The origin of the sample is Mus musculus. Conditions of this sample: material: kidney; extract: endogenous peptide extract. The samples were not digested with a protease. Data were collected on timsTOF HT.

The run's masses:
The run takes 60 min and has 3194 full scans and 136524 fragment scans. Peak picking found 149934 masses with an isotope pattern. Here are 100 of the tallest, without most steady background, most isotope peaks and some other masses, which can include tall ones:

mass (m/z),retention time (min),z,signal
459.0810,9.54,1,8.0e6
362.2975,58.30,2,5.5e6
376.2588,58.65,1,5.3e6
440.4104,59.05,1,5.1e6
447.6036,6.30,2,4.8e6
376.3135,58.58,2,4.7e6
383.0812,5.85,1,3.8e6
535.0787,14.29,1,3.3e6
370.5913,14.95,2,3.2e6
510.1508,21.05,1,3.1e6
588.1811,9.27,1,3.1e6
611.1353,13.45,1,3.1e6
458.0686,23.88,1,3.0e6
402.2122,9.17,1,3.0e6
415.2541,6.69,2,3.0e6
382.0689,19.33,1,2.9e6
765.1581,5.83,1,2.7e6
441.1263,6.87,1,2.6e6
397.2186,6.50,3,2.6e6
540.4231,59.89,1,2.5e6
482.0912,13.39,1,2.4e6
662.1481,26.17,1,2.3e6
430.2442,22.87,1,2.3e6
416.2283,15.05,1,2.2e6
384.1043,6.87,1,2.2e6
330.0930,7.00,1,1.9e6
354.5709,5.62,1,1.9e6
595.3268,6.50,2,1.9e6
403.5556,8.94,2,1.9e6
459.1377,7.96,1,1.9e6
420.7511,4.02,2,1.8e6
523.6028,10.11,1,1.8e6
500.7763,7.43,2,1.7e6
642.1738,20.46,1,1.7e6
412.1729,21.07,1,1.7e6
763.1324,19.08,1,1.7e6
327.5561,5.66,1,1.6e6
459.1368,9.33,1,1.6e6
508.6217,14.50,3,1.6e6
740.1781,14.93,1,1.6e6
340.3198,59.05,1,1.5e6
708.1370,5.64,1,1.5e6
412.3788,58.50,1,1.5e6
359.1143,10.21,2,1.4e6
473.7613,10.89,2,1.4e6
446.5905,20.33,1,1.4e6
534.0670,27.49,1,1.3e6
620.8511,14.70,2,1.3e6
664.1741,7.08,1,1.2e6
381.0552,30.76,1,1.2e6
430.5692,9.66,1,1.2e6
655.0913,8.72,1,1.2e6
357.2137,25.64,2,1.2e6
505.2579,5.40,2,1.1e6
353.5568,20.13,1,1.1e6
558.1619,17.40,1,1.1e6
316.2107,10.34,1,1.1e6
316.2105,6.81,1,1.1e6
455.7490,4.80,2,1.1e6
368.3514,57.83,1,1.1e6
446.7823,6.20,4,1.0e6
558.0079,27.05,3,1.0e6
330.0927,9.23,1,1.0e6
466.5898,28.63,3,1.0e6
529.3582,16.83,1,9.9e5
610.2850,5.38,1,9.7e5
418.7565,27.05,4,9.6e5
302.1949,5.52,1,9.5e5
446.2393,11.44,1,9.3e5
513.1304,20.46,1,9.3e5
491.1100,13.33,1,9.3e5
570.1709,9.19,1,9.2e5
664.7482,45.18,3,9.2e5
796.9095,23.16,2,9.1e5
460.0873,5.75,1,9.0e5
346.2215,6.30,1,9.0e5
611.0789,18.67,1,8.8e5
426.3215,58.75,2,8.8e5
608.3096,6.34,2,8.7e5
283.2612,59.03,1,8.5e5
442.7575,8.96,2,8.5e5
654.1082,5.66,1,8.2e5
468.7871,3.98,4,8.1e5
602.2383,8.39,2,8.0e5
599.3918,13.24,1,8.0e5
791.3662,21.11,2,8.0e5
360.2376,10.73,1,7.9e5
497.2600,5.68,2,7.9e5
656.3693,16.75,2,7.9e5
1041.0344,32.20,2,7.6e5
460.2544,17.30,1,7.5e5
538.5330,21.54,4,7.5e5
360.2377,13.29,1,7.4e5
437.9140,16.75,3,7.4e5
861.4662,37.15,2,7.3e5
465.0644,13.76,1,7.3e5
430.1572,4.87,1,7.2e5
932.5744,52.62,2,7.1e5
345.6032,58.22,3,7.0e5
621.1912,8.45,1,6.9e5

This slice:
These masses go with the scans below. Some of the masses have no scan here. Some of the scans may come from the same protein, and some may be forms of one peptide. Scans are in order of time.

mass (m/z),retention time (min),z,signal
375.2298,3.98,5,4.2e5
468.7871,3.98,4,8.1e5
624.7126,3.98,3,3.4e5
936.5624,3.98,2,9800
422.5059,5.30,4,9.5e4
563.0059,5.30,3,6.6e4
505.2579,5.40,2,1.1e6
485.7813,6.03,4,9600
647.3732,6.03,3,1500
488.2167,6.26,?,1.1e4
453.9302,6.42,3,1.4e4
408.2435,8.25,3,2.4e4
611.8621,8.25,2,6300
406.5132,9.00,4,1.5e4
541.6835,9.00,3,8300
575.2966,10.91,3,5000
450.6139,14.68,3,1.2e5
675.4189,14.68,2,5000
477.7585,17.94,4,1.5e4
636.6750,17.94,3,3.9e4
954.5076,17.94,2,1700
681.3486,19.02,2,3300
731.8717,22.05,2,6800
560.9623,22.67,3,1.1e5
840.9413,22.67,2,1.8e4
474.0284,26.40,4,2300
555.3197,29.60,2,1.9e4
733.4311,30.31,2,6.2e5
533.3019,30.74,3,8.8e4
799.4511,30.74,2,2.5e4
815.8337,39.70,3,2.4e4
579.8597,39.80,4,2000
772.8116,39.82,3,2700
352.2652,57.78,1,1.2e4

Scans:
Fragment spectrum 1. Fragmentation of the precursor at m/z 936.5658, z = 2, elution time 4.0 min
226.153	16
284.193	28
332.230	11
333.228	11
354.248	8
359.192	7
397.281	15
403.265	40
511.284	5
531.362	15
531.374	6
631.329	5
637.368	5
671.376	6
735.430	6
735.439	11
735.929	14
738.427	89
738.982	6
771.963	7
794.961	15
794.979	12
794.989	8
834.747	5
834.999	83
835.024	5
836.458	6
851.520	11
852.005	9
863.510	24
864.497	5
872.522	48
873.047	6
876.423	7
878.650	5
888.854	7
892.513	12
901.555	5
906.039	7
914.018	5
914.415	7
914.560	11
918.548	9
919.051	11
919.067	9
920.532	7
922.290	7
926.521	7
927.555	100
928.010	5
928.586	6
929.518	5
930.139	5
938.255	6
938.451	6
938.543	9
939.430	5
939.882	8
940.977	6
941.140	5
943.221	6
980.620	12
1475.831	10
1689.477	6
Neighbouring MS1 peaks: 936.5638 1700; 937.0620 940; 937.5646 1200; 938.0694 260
Match: AVLLPKKTESHHKAKGK
Certainty: almost certain
Other contenders: none
Source protein: Histone H2A type 1-B (H2ac4, C0HKE1) (or a close relative)
Matched peaks:
226.153	16	internal-PK
284.193	28	b3
332.230	11	y3
333.228	11	?
354.248	8	internal-PKK
359.192	7	internal-KTE
397.281	15	b4
403.265	40	y4
511.284	5	y9 2+
531.362	15	y5
531.374	6	?
631.329	5	?
637.368	5	?
671.376	6	b12 2+
735.430	6	b13 2+
735.439	11	?
735.929	14	?
738.427	89	y13 2+
738.982	6	?
771.963	7	?
794.961	15	y14 2+
794.979	12	?
794.989	8	?
834.747	5	?
834.999	83	b15 2+
835.024	5	?
836.458	6	?
851.520	11	y15 2+
852.005	9	?
863.510	24	b16 2+
864.497	5	?
872.522	48	?
873.047	6	?
876.423	7	?
878.650	5	?
888.854	7	?
892.513	12	y8
901.555	5	?
906.039	7	?
914.018	5	?
914.415	7	?
914.560	11	?
918.548	9	?
919.051	11	?
919.067	9	?
920.532	7	?
922.290	7	?
926.521	7	?
927.555	100	parent-H2O 2+
928.010	5	?
928.586	6	?
929.518	5	?
930.139	5	?
938.255	6	?
938.451	6	?
938.543	9	?
939.430	5	?
939.882	8	?
940.977	6	?
941.140	5	?
943.221	6	?
980.620	12	b9
1475.831	10	y13
1689.477	6	?

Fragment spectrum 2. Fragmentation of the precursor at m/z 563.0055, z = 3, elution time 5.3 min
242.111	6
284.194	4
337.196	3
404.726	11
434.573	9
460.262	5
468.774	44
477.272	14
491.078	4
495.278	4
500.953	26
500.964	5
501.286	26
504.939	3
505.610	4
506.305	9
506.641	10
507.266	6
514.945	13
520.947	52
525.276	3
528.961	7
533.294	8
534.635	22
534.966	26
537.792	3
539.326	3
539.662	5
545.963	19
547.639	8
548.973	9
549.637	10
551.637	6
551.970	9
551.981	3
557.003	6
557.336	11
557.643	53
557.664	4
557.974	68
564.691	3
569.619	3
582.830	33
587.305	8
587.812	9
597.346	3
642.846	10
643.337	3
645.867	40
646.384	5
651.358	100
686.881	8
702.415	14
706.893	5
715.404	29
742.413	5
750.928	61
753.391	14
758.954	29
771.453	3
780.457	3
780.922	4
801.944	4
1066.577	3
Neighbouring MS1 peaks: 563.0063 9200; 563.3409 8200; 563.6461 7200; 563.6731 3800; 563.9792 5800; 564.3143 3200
Relative to scan 1, the neutral mass is about 185.12 Da lighter. Recurring here: scan 1's b3. Shifted by that mass, divided by the ion's charge: scan 1's y13 2+ to 645.87 (y11 2+ here), y14 2+ to 702.42 (y12 2+ here), y15 2+ to 758.95 (y13 2+ here).
Match: AVLLPKKTESHHKAK
Certainty: highly likely
Other contenders: none
Source protein: Histone H2A type 1-B (H2ac4, C0HKE1) (or a close relative)
Matched peaks:
242.111	6	?
284.194	4	b3
337.196	3	?
404.726	11	?
434.573	9	?
460.262	5	?
468.774	44	?
477.272	14	?
491.078	4	?
495.278	4	?
500.953	26	?
500.964	5	?
501.286	26	?
504.939	3	?
505.610	4	?
506.305	9	y13 3+
506.641	10	y13 3+ isotope
507.266	6	?
514.945	13	?
520.947	52	?
525.276	3	?
528.961	7	?
533.294	8	y9 2+
534.635	22	?
534.966	26	?
537.792	3	?
539.326	3	y14 3+
539.662	5	y14 3+ isotope
545.963	19	?
547.639	8	?
548.973	9	?
549.637	10	?
551.637	6	?
551.970	9	?
551.981	3	?
557.003	6	parent-H2O 3+
557.336	11	parent-NH3 3+
557.643	53	?
557.664	4	?
557.974	68	?
564.691	3	?
569.619	3	?
582.830	33	?
587.305	8	?
587.812	9	?
597.346	3	y10 2+
642.846	10	?
643.337	3	?
645.867	40	y11 2+
646.384	5	?
651.358	100	?
686.881	8	?
702.415	14	y12 2+
706.893	5	?
715.404	29	?
742.413	5	?
750.928	61	?
753.391	14	?
758.954	29	y13 2+
771.453	3	?
780.457	3	?
780.922	4	?
801.944	4	?
1066.577	3	?

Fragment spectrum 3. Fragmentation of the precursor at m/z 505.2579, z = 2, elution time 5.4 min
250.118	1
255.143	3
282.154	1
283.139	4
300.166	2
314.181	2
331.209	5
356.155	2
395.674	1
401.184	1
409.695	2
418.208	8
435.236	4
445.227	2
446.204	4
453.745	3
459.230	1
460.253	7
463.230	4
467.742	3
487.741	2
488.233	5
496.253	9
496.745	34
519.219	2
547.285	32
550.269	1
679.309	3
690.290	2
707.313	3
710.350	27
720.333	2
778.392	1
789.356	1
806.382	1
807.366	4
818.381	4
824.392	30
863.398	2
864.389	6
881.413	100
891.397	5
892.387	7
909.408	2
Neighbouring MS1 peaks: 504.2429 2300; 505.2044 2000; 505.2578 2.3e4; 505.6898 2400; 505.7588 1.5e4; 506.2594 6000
Match: KGNYSERVG
Certainty: almost certain
Other contenders: none
Source protein: Histone H2A type 1-B (H2ac4, C0HKE1) (or a close relative)
Matched peaks:
250.118	1	?
255.143	3	?
282.154	1	b3-H2O
283.139	4	b3-NH3
300.166	2	b3
314.181	2	y3-NH3
331.209	5	y3
356.155	2	?
395.674	1	?
401.184	1	?
409.695	2	b7-NH3 2+
418.208	8	b7 2+
435.236	4	a4
445.227	2	?
446.204	4	b4-NH3
453.745	3	?
459.230	1	b8-NH3 2+
460.253	7	y4
463.230	4	b4
467.742	3	b8 2+
487.741	2	?
488.233	5	?
496.253	9	parent-H2O 2+
496.745	34	parent-NH3 2+
519.219	2	?
547.285	32	y5
550.269	1	b5
679.309	3	b6
690.290	2	?
707.313	3	?
710.350	27	y6
720.333	2	?
778.392	1	?
789.356	1	?
806.382	1	y7-H2O
807.366	4	y7-NH3
818.381	4	b7-NH3
824.392	30	y7
863.398	2	y8-H2O
864.389	6	y8-NH3
881.413	100	y8
891.397	5	?
892.387	7	?
909.408	2	?

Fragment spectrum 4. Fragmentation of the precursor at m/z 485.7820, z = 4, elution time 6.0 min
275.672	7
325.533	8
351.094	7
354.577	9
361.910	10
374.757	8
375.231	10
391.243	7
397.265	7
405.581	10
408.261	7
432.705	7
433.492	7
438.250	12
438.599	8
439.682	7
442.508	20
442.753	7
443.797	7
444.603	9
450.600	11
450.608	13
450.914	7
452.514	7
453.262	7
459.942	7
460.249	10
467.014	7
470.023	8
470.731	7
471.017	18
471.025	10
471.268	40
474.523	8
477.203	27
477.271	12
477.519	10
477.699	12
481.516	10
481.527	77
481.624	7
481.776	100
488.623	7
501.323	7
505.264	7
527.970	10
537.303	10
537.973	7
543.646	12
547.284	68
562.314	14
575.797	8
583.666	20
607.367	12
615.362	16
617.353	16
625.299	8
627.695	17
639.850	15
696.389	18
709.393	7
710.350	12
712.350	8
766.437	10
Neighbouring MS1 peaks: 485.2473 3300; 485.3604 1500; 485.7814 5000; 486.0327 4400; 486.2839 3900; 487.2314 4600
Compared with scan 3, the neutral mass is about 930.60 Da heavier. Recurring here: that scan's y4, y5 and y6.
Match: RVHRLLRKGNYSERVG
Certainty: almost certain
Other contenders: none
Source protein: Histone H2A type 1-B (H2ac4, C0HKE1) (or a close relative)
Matched peaks:
275.672	7	?
325.533	8	?
351.094	7	?
354.577	9	?
361.910	10	?
374.757	8	?
375.231	10	b3-H2O
391.243	7	?
397.265	7	?
405.581	10	?
408.261	7	?
432.705	7	?
433.492	7	?
438.250	12	?
438.599	8	?
439.682	7	?
442.508	20	?
442.753	7	?
443.797	7	?
444.603	9	?
450.600	11	?
450.608	13	?
450.914	7	?
452.514	7	?
453.262	7	?
459.942	7	?
460.249	10	y4
467.014	7	?
470.023	8	?
470.731	7	?
471.017	18	?
471.025	10	?
471.268	40	?
474.523	8	?
477.203	27	?
477.271	12	?
477.519	10	?
477.699	12	?
481.516	10	?
481.527	77	parent-NH3 4+
481.624	7	?
481.776	100	parent-NH3 4+ isotope
488.623	7	?
501.323	7	?
505.264	7	y9 2+
527.970	10	?
537.303	10	b13 3+
537.973	7	?
543.646	12	?
547.284	68	y5
562.314	14	y14 3+
575.797	8	?
583.666	20	?
607.367	12	b10-NH3 2+
615.362	16	?
617.353	16	?
625.299	8	?
627.695	17	?
639.850	15	y11 2+
696.389	18	y12 2+
709.393	7	?
710.350	12	y6
712.350	8	?
766.437	10	?

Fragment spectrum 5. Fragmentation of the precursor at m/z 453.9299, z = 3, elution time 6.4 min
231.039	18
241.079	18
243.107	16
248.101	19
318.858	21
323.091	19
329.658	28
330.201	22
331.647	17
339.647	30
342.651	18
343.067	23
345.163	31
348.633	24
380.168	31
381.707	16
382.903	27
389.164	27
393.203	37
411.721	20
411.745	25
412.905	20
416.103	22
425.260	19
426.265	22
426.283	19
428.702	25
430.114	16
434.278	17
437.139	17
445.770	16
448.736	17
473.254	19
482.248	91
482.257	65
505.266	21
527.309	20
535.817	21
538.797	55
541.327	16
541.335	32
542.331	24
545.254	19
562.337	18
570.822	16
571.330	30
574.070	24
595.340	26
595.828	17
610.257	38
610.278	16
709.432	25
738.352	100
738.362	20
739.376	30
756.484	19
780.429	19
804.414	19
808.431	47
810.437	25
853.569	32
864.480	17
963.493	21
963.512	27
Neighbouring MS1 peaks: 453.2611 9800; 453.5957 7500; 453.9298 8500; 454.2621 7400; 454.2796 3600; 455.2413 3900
Compared with scan 2, the neutral mass is about 327.23 Da lighter. Moved by the same mass, divided by the ion's charge: scan 2's y11 2+ to 482.26 (y8 2+ here), y12 2+ to 538.80 (y9 2+ here), y13 2+ to 595.34 (y10 2+ here).
Match: AVLLPKKTESHH
Certainty: almost certain
Other contenders: none
Source protein: Histone H2A type 1-B (H2ac4, C0HKE1) (or a close relative)
Matched peaks:
231.039	18	?
241.079	18	?
243.107	16	?
248.101	19	?
318.858	21	?
323.091	19	?
329.658	28	?
330.201	22	?
331.647	17	?
339.647	30	?
342.651	18	?
343.067	23	?
345.163	31	?
348.633	24	?
380.168	31	y3
381.707	16	?
382.903	27	?
389.164	27	?
393.203	37	?
411.721	20	?
411.745	25	?
412.905	20	?
416.103	22	?
425.260	19	?
426.265	22	?
426.283	19	b8 2+
428.702	25	?
430.114	16	?
434.278	17	?
437.139	17	?
445.770	16	?
448.736	17	?
473.254	19	y8-H2O 2+
482.248	91	?
482.257	65	y8 2+
505.266	21	?
527.309	20	?
535.817	21	?
538.797	55	y9 2+
541.327	16	?
541.335	32	?
542.331	24	?
545.254	19	?
562.337	18	?
570.822	16	?
571.330	30	?
574.070	24	?
595.340	26	y10 2+
595.828	17	?
610.257	38	y5
610.278	16	?
709.432	25	?
738.352	100	y6
738.362	20	?
739.376	30	?
756.484	19	?
780.429	19	?
804.414	19	?
808.431	47	?
810.437	25	?
853.569	32	?
864.480	17	?
963.493	21	y8
963.512	27	?

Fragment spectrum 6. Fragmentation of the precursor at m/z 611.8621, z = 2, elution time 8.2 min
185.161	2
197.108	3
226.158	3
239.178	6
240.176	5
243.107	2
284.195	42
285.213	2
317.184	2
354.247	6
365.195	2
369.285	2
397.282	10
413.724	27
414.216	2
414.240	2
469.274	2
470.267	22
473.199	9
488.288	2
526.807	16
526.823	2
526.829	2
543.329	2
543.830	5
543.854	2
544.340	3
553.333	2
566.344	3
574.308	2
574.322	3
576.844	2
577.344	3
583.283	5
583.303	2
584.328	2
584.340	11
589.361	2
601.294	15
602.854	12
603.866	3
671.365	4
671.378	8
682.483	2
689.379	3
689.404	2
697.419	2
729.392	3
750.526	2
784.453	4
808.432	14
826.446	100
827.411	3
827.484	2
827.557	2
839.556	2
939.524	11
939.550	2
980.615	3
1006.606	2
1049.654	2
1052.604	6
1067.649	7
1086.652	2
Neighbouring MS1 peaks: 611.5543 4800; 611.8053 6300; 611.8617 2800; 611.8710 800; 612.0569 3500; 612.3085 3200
Against scan 5, this peptide measures about 137.06 Da lighter. Moved by the same mass, divided by the ion's charge: that scan's y3 to 243.11 (y2 here), y5 to 473.20 (y4 here), y6 to 601.29 (y5 here), y8 to 826.45 (y7 here), y8 2+ to 413.72 (y7 2+ here).
Match: AVLLPKKTESH
Certainty: almost certain
Other contenders: none
Source protein: Histone H2A type 1-B (H2ac4, C0HKE1) (or a close relative)
Matched peaks:
185.161	2	?
197.108	3	?
226.158	3	?
239.178	6	?
240.176	5	?
243.107	2	y2
284.195	42	b3
285.213	2	?
317.184	2	?
354.247	6	internal-PKK
365.195	2	y6 2+
369.285	2	a4
397.282	10	b4
413.724	27	y7 2+
414.216	2	?
414.240	2	?
469.274	2	?
470.267	22	y8 2+
473.199	9	y4
488.288	2	?
526.807	16	y9 2+
526.823	2	?
526.829	2	?
543.329	2	?
543.830	5	?
543.854	2	?
544.340	3	?
553.333	2	?
566.344	3	?
574.308	2	?
574.322	3	?
576.844	2	?
577.344	3	?
583.283	5	y5-H2O
583.303	2	?
584.328	2	?
584.340	11	internal-PKKTE
589.361	2	?
601.294	15	y5
602.854	12	parent-H2O 2+
603.866	3	?
671.365	4	?
671.378	8	?
682.483	2	?
689.379	3	?
689.404	2	?
697.419	2	?
729.392	3	y6
750.526	2	b7
784.453	4	?
808.432	14	y7-H2O
826.446	100	y7
827.411	3	?
827.484	2	?
827.557	2	?
839.556	2	?
939.524	11	y8
939.550	2	?
980.615	3	b9
1006.606	2	?
1049.654	2	b10-H2O
1052.604	6	y9
1067.649	7	b10
1086.652	2	?

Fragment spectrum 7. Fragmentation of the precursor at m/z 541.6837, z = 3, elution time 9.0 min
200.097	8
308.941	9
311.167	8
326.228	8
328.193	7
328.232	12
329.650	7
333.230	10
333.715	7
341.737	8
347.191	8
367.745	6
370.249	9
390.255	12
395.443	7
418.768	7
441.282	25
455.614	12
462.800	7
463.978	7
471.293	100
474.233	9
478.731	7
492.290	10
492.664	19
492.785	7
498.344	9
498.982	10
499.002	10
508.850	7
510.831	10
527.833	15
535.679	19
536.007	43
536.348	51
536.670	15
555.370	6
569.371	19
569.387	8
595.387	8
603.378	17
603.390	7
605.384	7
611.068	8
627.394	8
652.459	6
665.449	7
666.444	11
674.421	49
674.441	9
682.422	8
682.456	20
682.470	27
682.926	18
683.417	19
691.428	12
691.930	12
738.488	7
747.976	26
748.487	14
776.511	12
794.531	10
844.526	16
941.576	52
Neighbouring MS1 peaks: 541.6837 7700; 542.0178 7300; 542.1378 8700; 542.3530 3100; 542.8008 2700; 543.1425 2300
Match: KIQAKLPGIAKKKAE
Certainty: almost certain
Other contenders: none
Source protein: Reticulon-3 (Rtn3, Q9ES97)
Matched peaks:
200.097	8	?
308.941	9	?
311.167	8	?
326.228	8	?
328.193	7	?
328.232	12	internal-AKK
329.650	7	?
333.230	10	?
333.715	7	?
341.737	8	b6 2+
347.191	8	y3
367.745	6	?
370.249	9	b3
390.255	12	b7 2+
395.443	7	?
418.768	7	b8 2+
441.282	25	b4
455.614	12	?
462.800	7	?
463.978	7	?
471.293	100	y9 2+
474.233	9	?
478.731	7	?
492.290	10	?
492.664	19	?
492.785	7	?
498.344	9	?
498.982	10	y14 3+
499.002	10	?
508.850	7	?
510.831	10	b10 2+
527.833	15	y10 2+
535.679	19	parent-H2O 3+
536.007	43	parent-NH3 3+
536.348	51	?
536.670	15	?
555.370	6	?
569.371	19	b5
569.387	8	?
595.387	8	internal-PGIAKK
603.378	17	y5
603.390	7	?
605.384	7	?
611.068	8	?
627.394	8	y12 2+
652.459	6	?
665.449	7	?
666.444	11	?
674.421	49	y6
674.441	9	?
682.422	8	y13-H2O 2+
682.456	20	b6
682.470	27	?
682.926	18	y13-NH3 2+
683.417	19	?
691.428	12	y13 2+
691.930	12	y13 2+ isotope
738.488	7	b14 2+
747.976	26	y14 2+
748.487	14	?
776.511	12	?
794.531	10	?
844.526	16	y8
941.576	52	y9

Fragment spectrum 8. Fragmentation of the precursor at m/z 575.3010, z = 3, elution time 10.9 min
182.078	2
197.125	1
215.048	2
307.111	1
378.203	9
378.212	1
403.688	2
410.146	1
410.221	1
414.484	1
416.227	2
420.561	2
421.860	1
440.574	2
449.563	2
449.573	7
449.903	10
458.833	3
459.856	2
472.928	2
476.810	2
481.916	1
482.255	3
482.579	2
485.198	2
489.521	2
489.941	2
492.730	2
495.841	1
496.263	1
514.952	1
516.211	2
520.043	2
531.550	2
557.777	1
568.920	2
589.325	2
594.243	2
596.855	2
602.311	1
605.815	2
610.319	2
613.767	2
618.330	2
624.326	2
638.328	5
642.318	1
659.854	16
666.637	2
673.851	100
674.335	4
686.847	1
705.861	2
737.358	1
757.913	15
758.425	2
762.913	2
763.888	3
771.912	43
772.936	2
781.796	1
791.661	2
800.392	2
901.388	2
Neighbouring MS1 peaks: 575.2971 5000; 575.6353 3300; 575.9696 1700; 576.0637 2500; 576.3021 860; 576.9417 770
Match: RKGNYSERVGAGAPVY
Certainty: highly likely
Other contenders: none
Source protein: Histone H2A type 1-B (H2ac4, C0HKE1) (or a close relative)
Matched peaks:
182.078	2	y1
197.125	1	?
215.048	2	?
307.111	1	?
378.203	9	y3
378.212	1	?
403.688	2	?
410.146	1	?
410.221	1	?
414.484	1	?
416.227	2	?
420.561	2	?
421.860	1	?
440.574	2	?
449.563	2	?
449.573	7	?
449.903	10	?
458.833	3	?
459.856	2	?
472.928	2	?
476.810	2	?
481.916	1	?
482.255	3	?
482.579	2	?
485.198	2	?
489.521	2	?
489.941	2	?
492.730	2	?
495.841	1	?
496.263	1	b8 2+
514.952	1	?
516.211	2	?
520.043	2	?
531.550	2	?
557.777	1	?
568.920	2	?
589.325	2	?
594.243	2	?
596.855	2	?
602.311	1	b5-NH3
605.815	2	?
610.319	2	?
613.767	2	?
618.330	2	?
624.326	2	?
638.328	5	b12 2+
642.318	1	?
659.854	16	?
666.637	2	?
673.851	100	b13 2+
674.335	4	?
686.847	1	?
705.861	2	?
737.358	1	?
757.913	15	?
758.425	2	?
762.913	2	b15-H2O 2+
763.888	3	?
771.912	43	b15 2+
772.936	2	?
781.796	1	?
791.661	2	?
800.392	2	?
901.388	2	?

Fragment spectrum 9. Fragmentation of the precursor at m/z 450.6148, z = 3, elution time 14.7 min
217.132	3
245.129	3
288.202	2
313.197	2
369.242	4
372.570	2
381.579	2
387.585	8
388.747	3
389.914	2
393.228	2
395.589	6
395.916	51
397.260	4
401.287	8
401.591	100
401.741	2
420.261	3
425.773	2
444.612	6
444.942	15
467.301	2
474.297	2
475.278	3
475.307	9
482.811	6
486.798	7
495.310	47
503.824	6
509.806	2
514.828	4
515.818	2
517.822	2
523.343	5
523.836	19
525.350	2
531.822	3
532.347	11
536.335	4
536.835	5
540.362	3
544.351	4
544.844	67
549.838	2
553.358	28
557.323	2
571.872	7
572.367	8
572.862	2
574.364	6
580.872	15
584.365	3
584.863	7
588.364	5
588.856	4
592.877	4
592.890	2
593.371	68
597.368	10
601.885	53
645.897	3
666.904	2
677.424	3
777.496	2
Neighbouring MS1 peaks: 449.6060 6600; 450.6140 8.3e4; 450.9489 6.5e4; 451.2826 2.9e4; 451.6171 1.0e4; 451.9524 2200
Match: FPVGRVHRLLR
Certainty: almost certain
Other contenders: none
Source protein: Histone H2A type 1-B (H2ac4, C0HKE1) (or a close relative)
Matched peaks:
217.132	3	a2
245.129	3	b2
288.202	2	y2
313.197	2	internal-VGR
369.242	4	y9 3+
372.570	2	?
381.579	2	?
387.585	8	?
388.747	3	y6-NH3 2+
389.914	2	?
393.228	2	?
395.589	6	?
395.916	51	?
397.260	4	y6 2+
401.287	8	y3
401.591	100	y10 3+
401.741	2	?
420.261	3	?
425.773	2	?
444.612	6	parent-H2O 3+
444.942	15	parent-NH3 3+
467.301	2	?
474.297	2	?
475.278	3	b8 2+
475.307	9	y7 2+
482.811	6	?
486.798	7	?
495.310	47	y8-NH3 2+
503.824	6	y8 2+
509.806	2	?
514.828	4	?
515.818	2	?
517.822	2	?
523.343	5	?
523.836	19	?
525.350	2	?
531.822	3	b9 2+
532.347	11	?
536.335	4	?
536.835	5	?
540.362	3	y4-NH3
544.351	4	?
544.844	67	y9-NH3 2+
549.838	2	?
553.358	28	y9 2+
557.323	2	b5
571.872	7	?
572.367	8	?
572.862	2	?
574.364	6	?
580.872	15	?
584.365	3	?
584.863	7	?
588.364	5	b10 2+
588.856	4	?
592.877	4	?
592.890	2	?
593.371	68	y10-NH3 2+
597.368	10	?
601.885	53	y10 2+
645.897	3	?
666.904	2	?
677.424	3	y5-NH3
777.496	2	?

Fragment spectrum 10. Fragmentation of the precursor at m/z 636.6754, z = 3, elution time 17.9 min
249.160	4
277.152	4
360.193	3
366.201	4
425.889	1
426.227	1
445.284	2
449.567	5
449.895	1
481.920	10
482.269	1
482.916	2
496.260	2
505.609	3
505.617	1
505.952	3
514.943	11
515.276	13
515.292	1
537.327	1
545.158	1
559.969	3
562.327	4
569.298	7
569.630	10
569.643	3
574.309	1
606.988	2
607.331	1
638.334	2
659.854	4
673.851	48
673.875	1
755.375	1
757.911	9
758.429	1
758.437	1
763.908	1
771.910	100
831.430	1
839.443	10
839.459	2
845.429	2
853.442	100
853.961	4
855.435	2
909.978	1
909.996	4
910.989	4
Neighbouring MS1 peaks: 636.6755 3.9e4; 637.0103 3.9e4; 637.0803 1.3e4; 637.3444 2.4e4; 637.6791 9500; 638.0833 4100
Against scan 8, the neutral mass is about 184.12 Da heavier. The peaks in common include that scan's b8 2+, b12 2+, b13 2+ and b15 2+. Shifted by that mass: scan 8's y1 to 366.20 (y3 here), y3 to 562.33 (y5 here).
Match: RKGNYSERVGAGAPVYLA
Certainty: highly likely
Other contenders: none
Source protein: Histone H2A type 1-B (H2ac4, C0HKE1) (or a close relative)
Matched peaks:
249.160	4	?
277.152	4	?
360.193	3	internal-PVY
366.201	4	y3
425.889	1	?
426.227	1	?
445.284	2	?
449.567	5	?
449.895	1	?
481.920	10	?
482.269	1	?
482.916	2	?
496.260	2	b8 2+
505.609	3	?
505.617	1	?
505.952	3	?
514.943	11	?
515.276	13	?
515.292	1	?
537.327	1	?
545.158	1	?
559.969	3	?
562.327	4	y5
569.298	7	?
569.630	10	?
569.643	3	?
574.309	1	b10 2+
606.988	2	?
607.331	1	?
638.334	2	b12 2+
659.854	4	?
673.851	48	b13 2+
673.875	1	?
755.375	1	?
757.911	9	?
758.429	1	?
758.437	1	?
763.908	1	?
771.910	100	b15 2+
831.430	1	?
839.443	10	?
839.459	2	?
845.429	2	?
853.442	100	b16 2+
853.961	4	?
855.435	2	?
909.978	1	b17 2+
909.996	4	?
910.989	4	?

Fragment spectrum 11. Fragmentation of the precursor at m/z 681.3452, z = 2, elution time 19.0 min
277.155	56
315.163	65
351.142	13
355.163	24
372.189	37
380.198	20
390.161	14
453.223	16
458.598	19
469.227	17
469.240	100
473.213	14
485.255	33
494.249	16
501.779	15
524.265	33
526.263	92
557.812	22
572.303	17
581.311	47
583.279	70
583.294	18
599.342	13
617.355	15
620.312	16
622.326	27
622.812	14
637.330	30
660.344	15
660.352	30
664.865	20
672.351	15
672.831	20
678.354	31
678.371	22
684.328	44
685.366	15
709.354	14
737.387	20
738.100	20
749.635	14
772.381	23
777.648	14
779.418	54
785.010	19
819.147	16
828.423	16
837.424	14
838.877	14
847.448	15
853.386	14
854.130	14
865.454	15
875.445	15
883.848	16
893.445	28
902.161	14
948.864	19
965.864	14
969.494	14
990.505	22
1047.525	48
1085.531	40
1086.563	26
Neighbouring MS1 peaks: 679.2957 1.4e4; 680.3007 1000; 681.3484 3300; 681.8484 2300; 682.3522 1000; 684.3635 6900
Match: YLKSWTGGPGPQA
Certainty: almost certain
Other contenders: none
Source protein: Gene model 561, (NCBI) (Smim26, Q3V460)
Matched peaks:
277.155	56	b2
315.163	65	y3
351.142	13	?
355.163	24	y4-NH3
372.189	37	y4
380.198	20	?
390.161	14	?
453.223	16	?
458.598	19	?
469.227	17	?
469.240	100	y5
473.213	14	?
485.255	33	?
494.249	16	?
501.779	15	?
524.265	33	b10 2+
526.263	92	y6
557.812	22	?
572.303	17	?
581.311	47	?
583.279	70	y7
583.294	18	?
599.342	13	?
617.355	15	?
620.312	16	?
622.326	27	?
622.812	14	?
637.330	30	?
660.344	15	?
660.352	30	b5-H2O
664.865	20	?
672.351	15	parent-H2O 2+
672.831	20	parent-NH3 2+
678.354	31	b5
678.371	22	?
684.328	44	y8
685.366	15	?
709.354	14	?
737.387	20	?
738.100	20	?
749.635	14	?
772.381	23	?
777.648	14	?
779.418	54	b6
785.010	19	?
819.147	16	?
828.423	16	?
837.424	14	?
838.877	14	?
847.448	15	?
853.386	14	y9-NH3
854.130	14	?
865.454	15	a8
875.445	15	b8-H2O
883.848	16	?
893.445	28	b8
902.161	14	?
948.864	19	?
965.864	14	?
969.494	14	?
990.505	22	b9
1047.525	48	b10
1085.531	40	y11
1086.563	26	?

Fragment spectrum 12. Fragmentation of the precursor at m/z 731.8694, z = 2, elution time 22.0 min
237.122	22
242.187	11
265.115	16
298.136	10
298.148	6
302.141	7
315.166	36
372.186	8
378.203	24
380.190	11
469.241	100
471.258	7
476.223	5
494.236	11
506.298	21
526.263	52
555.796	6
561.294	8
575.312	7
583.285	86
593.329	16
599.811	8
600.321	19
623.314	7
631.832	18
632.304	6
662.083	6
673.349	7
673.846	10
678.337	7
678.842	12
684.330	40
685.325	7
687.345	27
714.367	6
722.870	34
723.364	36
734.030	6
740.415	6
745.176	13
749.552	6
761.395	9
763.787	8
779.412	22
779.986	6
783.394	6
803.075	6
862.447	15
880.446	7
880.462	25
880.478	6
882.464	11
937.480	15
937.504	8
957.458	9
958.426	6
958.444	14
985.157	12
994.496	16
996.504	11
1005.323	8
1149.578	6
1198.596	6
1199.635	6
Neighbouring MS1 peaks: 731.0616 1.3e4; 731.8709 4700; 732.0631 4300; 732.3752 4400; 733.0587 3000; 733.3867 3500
Relative to scan 11, this peptide measures about 101.05 Da heavier. Recurring here: that scan's y3, y4, y5, y6, y7 and y8. Shifted by that mass: that scan's b2 to 378.20 (b3 here), b5 to 779.41 (b6 here), b6 to 880.46 (b7 here), b8 to 994.50 (b9 here).
Match: TYLKSWTGGPGPQA
Certainty: almost certain
Other contenders: none
Source protein: Gene model 561, (NCBI) (Smim26, Q3V460)
Matched peaks:
237.122	22	a2
242.187	11	internal-LK
265.115	16	b2
298.136	10	y3-NH3
298.148	6	?
302.141	7	?
315.166	36	y3
372.186	8	y4
378.203	24	b3
380.190	11	internal-PGPQ
469.241	100	y5
471.258	7	?
476.223	5	?
494.236	11	?
506.298	21	b4
526.263	52	y6
555.796	6	?
561.294	8	?
575.312	7	b5-H2O
583.285	86	y7
593.329	16	b5
599.811	8	y12 2+
600.321	19	?
623.314	7	b12 2+
631.832	18	?
632.304	6	?
662.083	6	?
673.349	7	?
673.846	10	?
678.337	7	b13-H2O 2+
678.842	12	b13-NH3 2+
684.330	40	y8
685.325	7	?
687.345	27	b13 2+
714.367	6	?
722.870	34	parent-H2O 2+
723.364	36	parent-NH3 2+
734.030	6	?
740.415	6	?
745.176	13	?
749.552	6	?
761.395	9	b6-H2O
763.787	8	?
779.412	22	b6
779.986	6	?
783.394	6	?
803.075	6	?
862.447	15	b7-H2O
880.446	7	?
880.462	25	b7
880.478	6	?
882.464	11	?
937.480	15	b8
937.504	8	?
957.458	9	y10
958.426	6	?
958.444	14	?
985.157	12	?
994.496	16	b9
996.504	11	?
1005.323	8	?
1149.578	6	?
1198.596	6	?
1199.635	6	?

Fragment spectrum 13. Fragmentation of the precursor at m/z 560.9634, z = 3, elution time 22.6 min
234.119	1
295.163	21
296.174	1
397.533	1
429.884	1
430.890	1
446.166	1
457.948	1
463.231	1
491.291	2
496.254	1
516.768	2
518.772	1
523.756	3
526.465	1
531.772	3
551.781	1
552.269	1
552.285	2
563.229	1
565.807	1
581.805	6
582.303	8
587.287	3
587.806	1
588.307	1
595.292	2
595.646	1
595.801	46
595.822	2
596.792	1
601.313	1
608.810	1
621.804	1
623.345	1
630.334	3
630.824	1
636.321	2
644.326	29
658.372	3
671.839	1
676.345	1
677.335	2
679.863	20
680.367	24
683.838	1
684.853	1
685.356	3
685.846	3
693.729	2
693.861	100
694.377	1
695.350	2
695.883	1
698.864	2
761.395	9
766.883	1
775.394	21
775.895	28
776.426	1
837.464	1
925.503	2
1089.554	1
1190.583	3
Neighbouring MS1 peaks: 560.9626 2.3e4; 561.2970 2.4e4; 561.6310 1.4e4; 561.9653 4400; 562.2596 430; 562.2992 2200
Match: KGNYSERVGAGAPVYL
Certainty: highly likely
Other contenders: none
Source protein: Histone H2A type 1-B (H2ac4, C0HKE1) (or a close relative)
Matched peaks:
234.119	1	?
295.163	21	y2
296.174	1	?
397.533	1	?
429.884	1	?
430.890	1	?
446.166	1	?
457.948	1	?
463.231	1	b4
491.291	2	y4
496.254	1	b9 2+
516.768	2	?
518.772	1	?
523.756	3	?
526.465	1	?
531.772	3	b10 2+
551.781	1	?
552.269	1	?
552.285	2	?
563.229	1	?
565.807	1	?
581.805	6	?
582.303	8	?
587.287	3	b12-NH3 2+
587.806	1	?
588.307	1	?
595.292	2	?
595.646	1	?
595.801	46	b12 2+
595.822	2	?
596.792	1	?
601.313	1	y12-NH3 2+
608.810	1	?
621.804	1	?
623.345	1	?
630.334	3	?
630.824	1	?
636.321	2	?
644.326	29	b13 2+
658.372	3	?
671.839	1	?
676.345	1	?
677.335	2	?
679.863	20	?
680.367	24	?
683.838	1	?
684.853	1	b14-H2O 2+
685.356	3	b14-NH3 2+
685.846	3	?
693.729	2	?
693.861	100	b14 2+
694.377	1	?
695.350	2	?
695.883	1	?
698.864	2	?
761.395	9	?
766.883	1	b15-NH3 2+
775.394	21	b15 2+
775.895	28	b15 2+ isotope
776.426	1	?
837.464	1	?
925.503	2	?
1089.554	1	?
1190.583	3	b12

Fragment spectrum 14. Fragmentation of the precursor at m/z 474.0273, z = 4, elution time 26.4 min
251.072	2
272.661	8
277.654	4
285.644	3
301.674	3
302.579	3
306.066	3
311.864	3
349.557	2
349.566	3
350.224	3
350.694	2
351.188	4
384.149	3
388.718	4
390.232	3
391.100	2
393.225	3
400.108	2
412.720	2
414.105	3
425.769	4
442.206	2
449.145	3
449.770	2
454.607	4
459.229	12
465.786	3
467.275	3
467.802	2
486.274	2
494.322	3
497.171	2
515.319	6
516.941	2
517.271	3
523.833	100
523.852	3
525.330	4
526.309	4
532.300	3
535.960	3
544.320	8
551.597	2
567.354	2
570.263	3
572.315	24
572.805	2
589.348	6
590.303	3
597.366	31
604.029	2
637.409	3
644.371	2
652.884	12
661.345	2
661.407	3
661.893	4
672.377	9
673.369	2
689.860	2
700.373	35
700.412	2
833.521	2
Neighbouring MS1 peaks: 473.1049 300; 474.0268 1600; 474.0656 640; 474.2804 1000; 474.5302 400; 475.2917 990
Match: SSRAGLQFPVGRVHRLL
Certainty: highly likely
Other contenders: none
Source protein: Histone H2A type 1-B (H2ac4, C0HKE1) (or a close relative)
Matched peaks:
251.072	2	?
272.661	8	?
277.654	4	b6-H2O 2+
285.644	3	?
301.674	3	?
302.579	3	?
306.066	3	?
311.864	3	?
349.557	2	y9 3+
349.566	3	?
350.224	3	?
350.694	2	b7 2+
351.188	4	?
384.149	3	?
388.718	4	?
390.232	3	?
391.100	2	?
393.225	3	?
400.108	2	?
412.720	2	?
414.105	3	?
425.769	4	y7 2+
442.206	2	b5-NH3
449.145	3	?
449.770	2	?
454.607	4	?
459.229	12	b5
465.786	3	?
467.275	3	?
467.802	2	?
486.274	2	internal-LQFP
494.322	3	?
497.171	2	?
515.319	6	y9-NH3 2+
516.941	2	?
517.271	3	?
523.833	100	y9 2+
523.852	3	?
525.330	4	?
526.309	4	?
532.300	3	?
535.960	3	?
544.320	8	a6
551.597	2	?
567.354	2	?
570.263	3	?
572.315	24	b6
572.805	2	?
589.348	6	?
590.303	3	?
597.366	31	y10 2+
604.029	2	?
637.409	3	y5
644.371	2	?
652.884	12	y11-NH3 2+
661.345	2	?
661.407	3	y11 2+
661.893	4	?
672.377	9	a7
673.369	2	?
689.860	2	?
700.373	35	b7
700.412	2	?
833.521	2	y7-NH3

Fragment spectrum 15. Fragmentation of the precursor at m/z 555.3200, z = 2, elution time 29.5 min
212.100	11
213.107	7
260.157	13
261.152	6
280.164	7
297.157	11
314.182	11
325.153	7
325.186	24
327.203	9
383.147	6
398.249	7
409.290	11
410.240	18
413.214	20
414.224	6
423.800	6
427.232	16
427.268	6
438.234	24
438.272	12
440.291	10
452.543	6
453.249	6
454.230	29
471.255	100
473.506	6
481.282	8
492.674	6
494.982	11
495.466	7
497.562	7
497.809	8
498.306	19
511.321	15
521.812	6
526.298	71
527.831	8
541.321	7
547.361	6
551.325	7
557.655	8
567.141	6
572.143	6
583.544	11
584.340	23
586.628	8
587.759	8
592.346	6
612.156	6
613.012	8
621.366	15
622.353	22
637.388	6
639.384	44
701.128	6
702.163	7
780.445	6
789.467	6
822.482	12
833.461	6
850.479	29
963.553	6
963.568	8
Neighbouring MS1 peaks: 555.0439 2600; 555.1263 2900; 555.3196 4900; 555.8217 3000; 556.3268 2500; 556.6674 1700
Match: IAQGGVLPNIQ
Certainty: almost certain
Other contenders: none
Source protein: Histone H2A type 1-B (H2ac4, C0HKE1) (or a close relative)
Matched peaks:
212.100	11	?
213.107	7	?
260.157	13	y2
261.152	6	?
280.164	7	?
297.157	11	?
314.182	11	?
325.153	7	?
325.186	24	internal-LPN
327.203	9	internal-GGVL
383.147	6	?
398.249	7	?
409.290	11	?
410.240	18	?
413.214	20	?
414.224	6	?
423.800	6	?
427.232	16	b5
427.268	6	?
438.234	24	?
438.272	12	internal-LPNI
440.291	10	?
452.543	6	?
453.249	6	y4-H2O
454.230	29	y4-NH3
471.255	100	y4
473.506	6	?
481.282	8	?
492.674	6	?
494.982	11	?
495.466	7	?
497.562	7	?
497.809	8	?
498.306	19	a6
511.321	15	?
521.812	6	?
526.298	71	b6
527.831	8	?
541.321	7	?
547.361	6	?
551.325	7	?
557.655	8	?
567.141	6	?
572.143	6	?
583.544	11	?
584.340	23	y5
586.628	8	?
587.759	8	?
592.346	6	?
612.156	6	?
613.012	8	?
621.366	15	b7-H2O
622.353	22	b7-NH3
637.388	6	?
639.384	44	b7
701.128	6	?
702.163	7	?
780.445	6	?
789.467	6	?
822.482	12	a9
833.461	6	b9-NH3
850.479	29	b9
963.553	6	?
963.568	8	b10

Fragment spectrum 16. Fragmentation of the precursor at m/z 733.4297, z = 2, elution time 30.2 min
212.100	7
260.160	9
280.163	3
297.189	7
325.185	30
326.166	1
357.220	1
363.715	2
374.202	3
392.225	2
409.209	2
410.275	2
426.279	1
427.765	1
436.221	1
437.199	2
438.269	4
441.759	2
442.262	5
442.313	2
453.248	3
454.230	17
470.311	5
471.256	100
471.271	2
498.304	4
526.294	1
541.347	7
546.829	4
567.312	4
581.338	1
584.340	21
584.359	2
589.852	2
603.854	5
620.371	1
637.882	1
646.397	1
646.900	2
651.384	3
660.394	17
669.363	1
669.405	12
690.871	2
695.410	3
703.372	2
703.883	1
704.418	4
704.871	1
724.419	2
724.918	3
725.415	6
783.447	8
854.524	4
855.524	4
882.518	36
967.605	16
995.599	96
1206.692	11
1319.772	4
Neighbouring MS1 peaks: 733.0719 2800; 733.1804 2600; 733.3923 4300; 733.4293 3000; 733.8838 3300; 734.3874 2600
Relative to scan 15, this peptide measures about 356.22 Da heavier. Recurring here: scan 15's y2, y4 and y5. Shifted by that mass: that scan's b5 to 783.45 (b8 here), b6 to 882.52 (b9 here), b7 to 995.60 (b10 here), b9 to 1206.69 (b12 here), b10 to 1319.77 (b13 here).
Match: RVTIAQGGVLPNIQ
Certainty: almost certain
Other contenders: none
Source protein: Histone H2A type 1-B (H2ac4, C0HKE1) (or a close relative)
Matched peaks:
212.100	7	?
260.160	9	y2
280.163	3	?
297.189	7	?
325.185	30	internal-LPN
326.166	1	?
357.220	1	b3
363.715	2	b7 2+
374.202	3	y3
392.225	2	b8 2+
409.209	2	?
410.275	2	?
426.279	1	?
427.765	1	?
436.221	1	?
437.199	2	?
438.269	4	internal-LPNI
441.759	2	b9 2+
442.262	5	?
442.313	2	a4
453.248	3	y4-H2O
454.230	17	y4-NH3
470.311	5	b4
471.256	100	y4
471.271	2	?
498.304	4	b10 2+
526.294	1	?
541.347	7	b5
546.829	4	b11 2+
567.312	4	y5-NH3
581.338	1	?
584.340	21	y5
584.359	2	?
589.852	2	?
603.854	5	b12 2+
620.371	1	?
637.882	1	?
646.397	1	?
646.900	2	?
651.384	3	b6-H2O
660.394	17	b13 2+
669.363	1	?
669.405	12	b6
690.871	2	?
695.410	3	?
703.372	2	?
703.883	1	?
704.418	4	?
704.871	1	?
724.419	2	parent-H2O 2+
724.918	3	parent-NH3 2+
725.415	6	?
783.447	8	b8
854.524	4	a9
855.524	4	a9 isotope
882.518	36	b9
967.605	16	a10
995.599	96	b10
1206.692	11	b12
1319.772	4	b13

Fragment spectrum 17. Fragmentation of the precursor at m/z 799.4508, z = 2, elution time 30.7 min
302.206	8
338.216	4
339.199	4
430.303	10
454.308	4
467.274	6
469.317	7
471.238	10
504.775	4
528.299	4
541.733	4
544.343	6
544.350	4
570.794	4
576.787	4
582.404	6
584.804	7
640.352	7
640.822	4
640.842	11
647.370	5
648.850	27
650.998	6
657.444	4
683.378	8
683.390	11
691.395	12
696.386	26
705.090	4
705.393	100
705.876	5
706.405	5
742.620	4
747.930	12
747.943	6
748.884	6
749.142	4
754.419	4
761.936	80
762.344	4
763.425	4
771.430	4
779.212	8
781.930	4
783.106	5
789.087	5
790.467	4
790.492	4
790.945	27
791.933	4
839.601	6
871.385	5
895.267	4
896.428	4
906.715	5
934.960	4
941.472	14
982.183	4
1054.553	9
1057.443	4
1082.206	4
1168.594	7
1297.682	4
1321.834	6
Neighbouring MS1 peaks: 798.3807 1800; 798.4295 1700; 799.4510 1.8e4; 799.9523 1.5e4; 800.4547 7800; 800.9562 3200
Match: LAIRNDEELNKLLG
Certainty: almost certain
Other contenders: none
Source protein: Histone H2A type 1-B (H2ac4, C0HKE1) (or a close relative)
Matched peaks:
302.206	8	y3
338.216	4	?
339.199	4	?
430.303	10	y4
454.308	4	b4
467.274	6	?
469.317	7	?
471.238	10	b8 2+
504.775	4	?
528.299	4	?
541.733	4	?
544.343	6	y5
544.350	4	?
570.794	4	?
576.787	4	?
582.404	6	?
584.804	7	b10 2+
640.352	7	?
640.822	4	?
640.842	11	?
647.370	5	?
648.850	27	b11 2+
650.998	6	?
657.444	4	?
683.378	8	b6
683.390	11	?
691.395	12	?
696.386	26	b12-H2O 2+
705.090	4	?
705.393	100	b12 2+
705.876	5	?
706.405	5	?
742.620	4	?
747.930	12	?
747.943	6	?
748.884	6	?
749.142	4	?
754.419	4	?
761.936	80	b13 2+
762.344	4	?
763.425	4	?
771.430	4	?
779.212	8	?
781.930	4	?
783.106	5	?
789.087	5	?
790.467	4	?
790.492	4	?
790.945	27	parent-NH3 2+
791.933	4	?
839.601	6	?
871.385	5	?
895.267	4	?
896.428	4	?
906.715	5	?
934.960	4	?
941.472	14	b8
982.183	4	?
1054.553	9	b9
1057.443	4	?
1082.206	4	?
1168.594	7	b10
1297.682	4	?
1321.834	6	?

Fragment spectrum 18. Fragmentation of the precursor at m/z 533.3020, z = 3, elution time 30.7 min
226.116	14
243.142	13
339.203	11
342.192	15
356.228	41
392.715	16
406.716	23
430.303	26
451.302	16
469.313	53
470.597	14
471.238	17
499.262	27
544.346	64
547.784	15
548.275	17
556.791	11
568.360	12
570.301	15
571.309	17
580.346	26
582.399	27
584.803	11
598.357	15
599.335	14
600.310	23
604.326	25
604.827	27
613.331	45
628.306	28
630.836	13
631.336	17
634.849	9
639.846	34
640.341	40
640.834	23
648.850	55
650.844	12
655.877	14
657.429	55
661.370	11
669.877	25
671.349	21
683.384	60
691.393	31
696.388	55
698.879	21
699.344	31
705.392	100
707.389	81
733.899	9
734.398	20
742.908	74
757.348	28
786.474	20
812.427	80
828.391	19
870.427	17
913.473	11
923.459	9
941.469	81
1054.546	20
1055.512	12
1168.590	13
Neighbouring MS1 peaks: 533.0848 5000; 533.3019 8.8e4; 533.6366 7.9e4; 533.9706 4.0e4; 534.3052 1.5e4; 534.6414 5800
Same neutral mass as scan 17, in a different charge state and at about the same time. Shared peaks include that scan's b8 2+, b9, b10, b10 2+, b11 2+, b12 2+, y4 and y5.
Match: LAIRNDEELNKLLG
Certainty: almost certain
Other contenders: none
Source protein: Histone H2A type 1-B (H2ac4, C0HKE1) (or a close relative)
Matched peaks:
226.116	14	?
243.142	13	?
339.203	11	?
342.192	15	b6 2+
356.228	41	internal-LNK
392.715	16	?
406.716	23	b7 2+
430.303	26	y4
451.302	16	?
469.313	53	internal-LNKL
470.597	14	?
471.238	17	b8 2+
499.262	27	internal-IRND
544.346	64	y5
547.784	15	?
548.275	17	?
556.791	11	?
568.360	12	b5
570.301	15	?
571.309	17	?
580.346	26	?
582.399	27	?
584.803	11	b10 2+
598.357	15	?
599.335	14	?
600.310	23	?
604.326	25	?
604.827	27	?
613.331	45	?
628.306	28	?
630.836	13	?
631.336	17	?
634.849	9	?
639.846	34	b11-H2O 2+
640.341	40	b11-NH3 2+
640.834	23	?
648.850	55	b11 2+
650.844	12	y11 2+
655.877	14	?
657.429	55	y6
661.370	11	?
669.877	25	?
671.349	21	?
683.384	60	b6
691.393	31	?
696.388	55	b12-H2O 2+
698.879	21	y12-NH3 2+
699.344	31	?
705.392	100	b12 2+
707.389	81	y12 2+
733.899	9	y13-H2O 2+
734.398	20	y13-NH3 2+
742.908	74	y13 2+
757.348	28	?
786.474	20	y7
812.427	80	b7
828.391	19	?
870.427	17	?
913.473	11	a8
923.459	9	b8-H2O
941.469	81	b8
1054.546	20	b9
1055.512	12	?
1168.590	13	b10

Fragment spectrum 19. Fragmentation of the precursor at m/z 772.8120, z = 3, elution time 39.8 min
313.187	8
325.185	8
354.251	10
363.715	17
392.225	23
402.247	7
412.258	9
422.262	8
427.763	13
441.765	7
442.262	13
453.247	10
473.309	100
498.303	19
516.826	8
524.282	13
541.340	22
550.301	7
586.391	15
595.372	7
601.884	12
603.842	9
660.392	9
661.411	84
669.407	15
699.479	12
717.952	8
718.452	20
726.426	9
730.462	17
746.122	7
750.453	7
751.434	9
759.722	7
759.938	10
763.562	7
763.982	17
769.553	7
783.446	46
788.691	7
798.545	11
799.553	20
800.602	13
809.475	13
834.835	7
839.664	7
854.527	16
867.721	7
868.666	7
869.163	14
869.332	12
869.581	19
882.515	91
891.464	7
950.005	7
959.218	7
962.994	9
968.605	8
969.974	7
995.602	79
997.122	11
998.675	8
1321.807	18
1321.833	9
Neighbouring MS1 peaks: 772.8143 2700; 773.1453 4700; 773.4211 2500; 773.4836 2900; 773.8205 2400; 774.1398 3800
Against scan 16, this peptide measures about 850.57 Da heavier. Recurring here: that scan's b8, b8 2+, b9, b9 2+, b10, b10 2+, b12 2+ and b13 2+. Moved by the same mass: scan 16's y4 to 1321.83 (y12 here).
Match: RVTIAQGGVLPNIQAVLLPKKT
Certainty: almost certain
Other contenders: none
Source protein: Histone H2A type 1-B (H2ac4, C0HKE1) (or a close relative)
Matched peaks:
313.187	8	internal-IAQ
325.185	8	internal-LPN
354.251	10	internal-PKK
363.715	17	b7 2+
392.225	23	b8 2+
402.247	7	?
412.258	9	internal-IQAV
422.262	8	?
427.763	13	?
441.765	7	b9 2+
442.262	13	?
453.247	10	internal-PNIQ
473.309	100	y4
498.303	19	b10 2+
516.826	8	?
524.282	13	internal-PNIQA
541.340	22	b5
550.301	7	?
586.391	15	y5
595.372	7	?
601.884	12	?
603.842	9	b12 2+
660.392	9	b13 2+
661.411	84	y12 2+
669.407	15	b6
699.479	12	y6
717.952	8	y13 2+
718.452	20	?
726.426	9	b7
730.462	17	?
746.122	7	?
750.453	7	?
751.434	9	b15-NH3 2+
759.722	7	?
759.938	10	b15 2+
763.562	7	?
763.982	17	?
769.553	7	?
783.446	46	b8
788.691	7	?
798.545	11	y7
799.553	20	?
800.602	13	?
809.475	13	b16 2+
834.835	7	?
839.664	7	?
854.527	16	?
867.721	7	?
868.666	7	?
869.163	14	?
869.332	12	?
869.581	19	y8
882.515	91	b9
891.464	7	?
950.005	7	?
959.218	7	?
962.994	9	?
968.605	8	?
969.974	7	?
995.602	79	b10
997.122	11	?
998.675	8	?
1321.807	18	?
1321.833	9	y12

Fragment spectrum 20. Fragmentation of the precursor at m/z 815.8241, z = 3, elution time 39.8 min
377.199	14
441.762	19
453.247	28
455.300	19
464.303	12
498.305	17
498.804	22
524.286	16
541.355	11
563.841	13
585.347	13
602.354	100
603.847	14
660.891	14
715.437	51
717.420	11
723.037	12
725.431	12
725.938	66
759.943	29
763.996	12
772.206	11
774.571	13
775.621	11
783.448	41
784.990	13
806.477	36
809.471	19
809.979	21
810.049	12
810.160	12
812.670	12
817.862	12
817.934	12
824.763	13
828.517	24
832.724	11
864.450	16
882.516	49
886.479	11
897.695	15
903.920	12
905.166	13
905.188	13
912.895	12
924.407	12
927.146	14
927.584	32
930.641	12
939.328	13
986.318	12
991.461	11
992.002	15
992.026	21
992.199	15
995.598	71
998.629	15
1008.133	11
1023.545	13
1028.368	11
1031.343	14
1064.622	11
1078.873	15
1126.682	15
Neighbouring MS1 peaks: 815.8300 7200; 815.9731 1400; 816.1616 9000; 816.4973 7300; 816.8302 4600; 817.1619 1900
Relative to scan 19, the neutral mass is about 129.04 Da heavier. Recurring here: that scan's b8, b9, b9 2+, b10, b10 2+, b12 2+, b15 2+ and b16 2+. Moved by the same mass: scan 19's y4 to 602.35 (y5 here), y5 to 715.44 (y6 here), y6 to 828.52 (y7 here), y7 to 927.58 (y8 here), y8 to 998.63 (y9 here).
Match: RVTIAQGGVLPNIQAVLLPKKTE
Certainty: almost certain
Other contenders: none
Source protein: Histone H2A type 1-B (H2ac4, C0HKE1) (or a close relative)
Matched peaks:
377.199	14	y3
441.762	19	b9 2+
453.247	28	internal-PNIQ
455.300	19	y8-H2O 2+
464.303	12	y8 2+
498.305	17	b10 2+
498.804	22	?
524.286	16	internal-PNIQA
541.355	11	b5
563.841	13	y10 2+
585.347	13	?
602.354	100	y5
603.847	14	b12 2+
660.891	14	?
715.437	51	y6
717.420	11	y13-NH3 2+
723.037	12	?
725.431	12	?
725.938	66	y13 2+
759.943	29	b15 2+
763.996	12	?
772.206	11	?
774.571	13	?
775.621	11	?
783.448	41	b8
784.990	13	?
806.477	36	?
809.471	19	b16 2+
809.979	21	b16 2+ isotope
810.049	12	?
810.160	12	parent-NH3 3+
812.670	12	?
817.862	12	?
817.934	12	?
824.763	13	?
828.517	24	y7
832.724	11	?
864.450	16	?
882.516	49	b9
886.479	11	?
897.695	15	?
903.920	12	?
905.166	13	?
905.188	13	?
912.895	12	?
924.407	12	?
927.146	14	?
927.584	32	y8
930.641	12	?
939.328	13	?
986.318	12	?
991.461	11	?
992.002	15	?
992.026	21	?
992.199	15	?
995.598	71	b10
998.629	15	y9
1008.133	11	?
1023.545	13	?
1028.368	11	?
1031.343	14	?
1064.622	11	?
1078.873	15	?
1126.682	15	y10

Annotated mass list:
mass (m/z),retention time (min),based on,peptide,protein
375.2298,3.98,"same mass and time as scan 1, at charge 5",AVLLPKKTESHHKAKGK,H2ac4 (or a close relative)
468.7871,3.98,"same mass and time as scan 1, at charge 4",AVLLPKKTESHHKAKGK,H2ac4 (or a close relative)
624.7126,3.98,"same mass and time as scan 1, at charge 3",AVLLPKKTESHHKAKGK,H2ac4 (or a close relative)
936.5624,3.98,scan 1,AVLLPKKTESHHKAKGK,H2ac4 (or a close relative)
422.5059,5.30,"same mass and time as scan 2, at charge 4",AVLLPKKTESHHKAK,H2ac4 (or a close relative)
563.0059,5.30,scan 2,AVLLPKKTESHHKAK,H2ac4 (or a close relative)
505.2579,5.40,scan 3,KGNYSERVG,H2ac4 (or a close relative)
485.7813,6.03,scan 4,RVHRLLRKGNYSERVG,H2ac4 (or a close relative)
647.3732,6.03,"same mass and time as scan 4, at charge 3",RVHRLLRKGNYSERVG,H2ac4 (or a close relative)
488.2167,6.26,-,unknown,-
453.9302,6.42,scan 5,AVLLPKKTESHH,H2ac4 (or a close relative)
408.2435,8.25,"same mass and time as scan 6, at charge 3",AVLLPKKTESH,H2ac4 (or a close relative)
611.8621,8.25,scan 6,AVLLPKKTESH,H2ac4 (or a close relative)
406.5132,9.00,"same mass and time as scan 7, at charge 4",KIQAKLPGIAKKKAE,Rtn3
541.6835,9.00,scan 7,KIQAKLPGIAKKKAE,Rtn3
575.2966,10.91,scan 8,RKGNYSERVGAGAPVY,H2ac4 (or a close relative)
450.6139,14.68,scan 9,FPVGRVHRLLR,H2ac4 (or a close relative)
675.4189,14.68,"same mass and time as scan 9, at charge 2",FPVGRVHRLLR,H2ac4 (or a close relative)
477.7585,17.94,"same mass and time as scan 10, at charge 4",RKGNYSERVGAGAPVYLA,H2ac4 (or a close relative)
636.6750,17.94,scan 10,RKGNYSERVGAGAPVYLA,H2ac4 (or a close relative)
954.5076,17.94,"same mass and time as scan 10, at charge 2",RKGNYSERVGAGAPVYLA,H2ac4 (or a close relative)
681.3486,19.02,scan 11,YLKSWTGGPGPQA,Smim26
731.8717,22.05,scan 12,TYLKSWTGGPGPQA,Smim26
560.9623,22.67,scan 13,KGNYSERVGAGAPVYL,H2ac4 (or a close relative)
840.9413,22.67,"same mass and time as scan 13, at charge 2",KGNYSERVGAGAPVYL,H2ac4 (or a close relative)
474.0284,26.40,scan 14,SSRAGLQFPVGRVHRLL,H2ac4 (or a close relative)
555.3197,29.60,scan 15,IAQGGVLPNIQ,H2ac4 (or a close relative)
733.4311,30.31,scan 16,RVTIAQGGVLPNIQ,H2ac4 (or a close relative)
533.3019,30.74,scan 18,LAIRNDEELNKLLG,H2ac4 (or a close relative)
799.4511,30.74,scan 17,LAIRNDEELNKLLG,H2ac4 (or a close relative)
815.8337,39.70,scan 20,RVTIAQGGVLPNIQAVLLPKKTE,H2ac4 (or a close relative)
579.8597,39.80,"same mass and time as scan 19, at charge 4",RVTIAQGGVLPNIQAVLLPKKT,H2ac4 (or a close relative)
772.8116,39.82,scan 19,RVTIAQGGVLPNIQAVLLPKKT,H2ac4 (or a close relative)
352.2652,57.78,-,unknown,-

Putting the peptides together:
- Scans 1, 2, 3, 4, 5, 6, 8, 9, 10, 13, 14, 15, 16, 17, 18, 19 and 20: 16 peptides of Histone H2A type 1-B (H2ac4, C0HKE1). These scans cover residues 19-53 and 86-130 of its 130 residues. Each could also come from a close relative.
- Scans 11 and 12: 2 peptides of Gene model 561, (NCBI) (Smim26, Q3V460). These scans cover residues 94-107 of its 107 residues.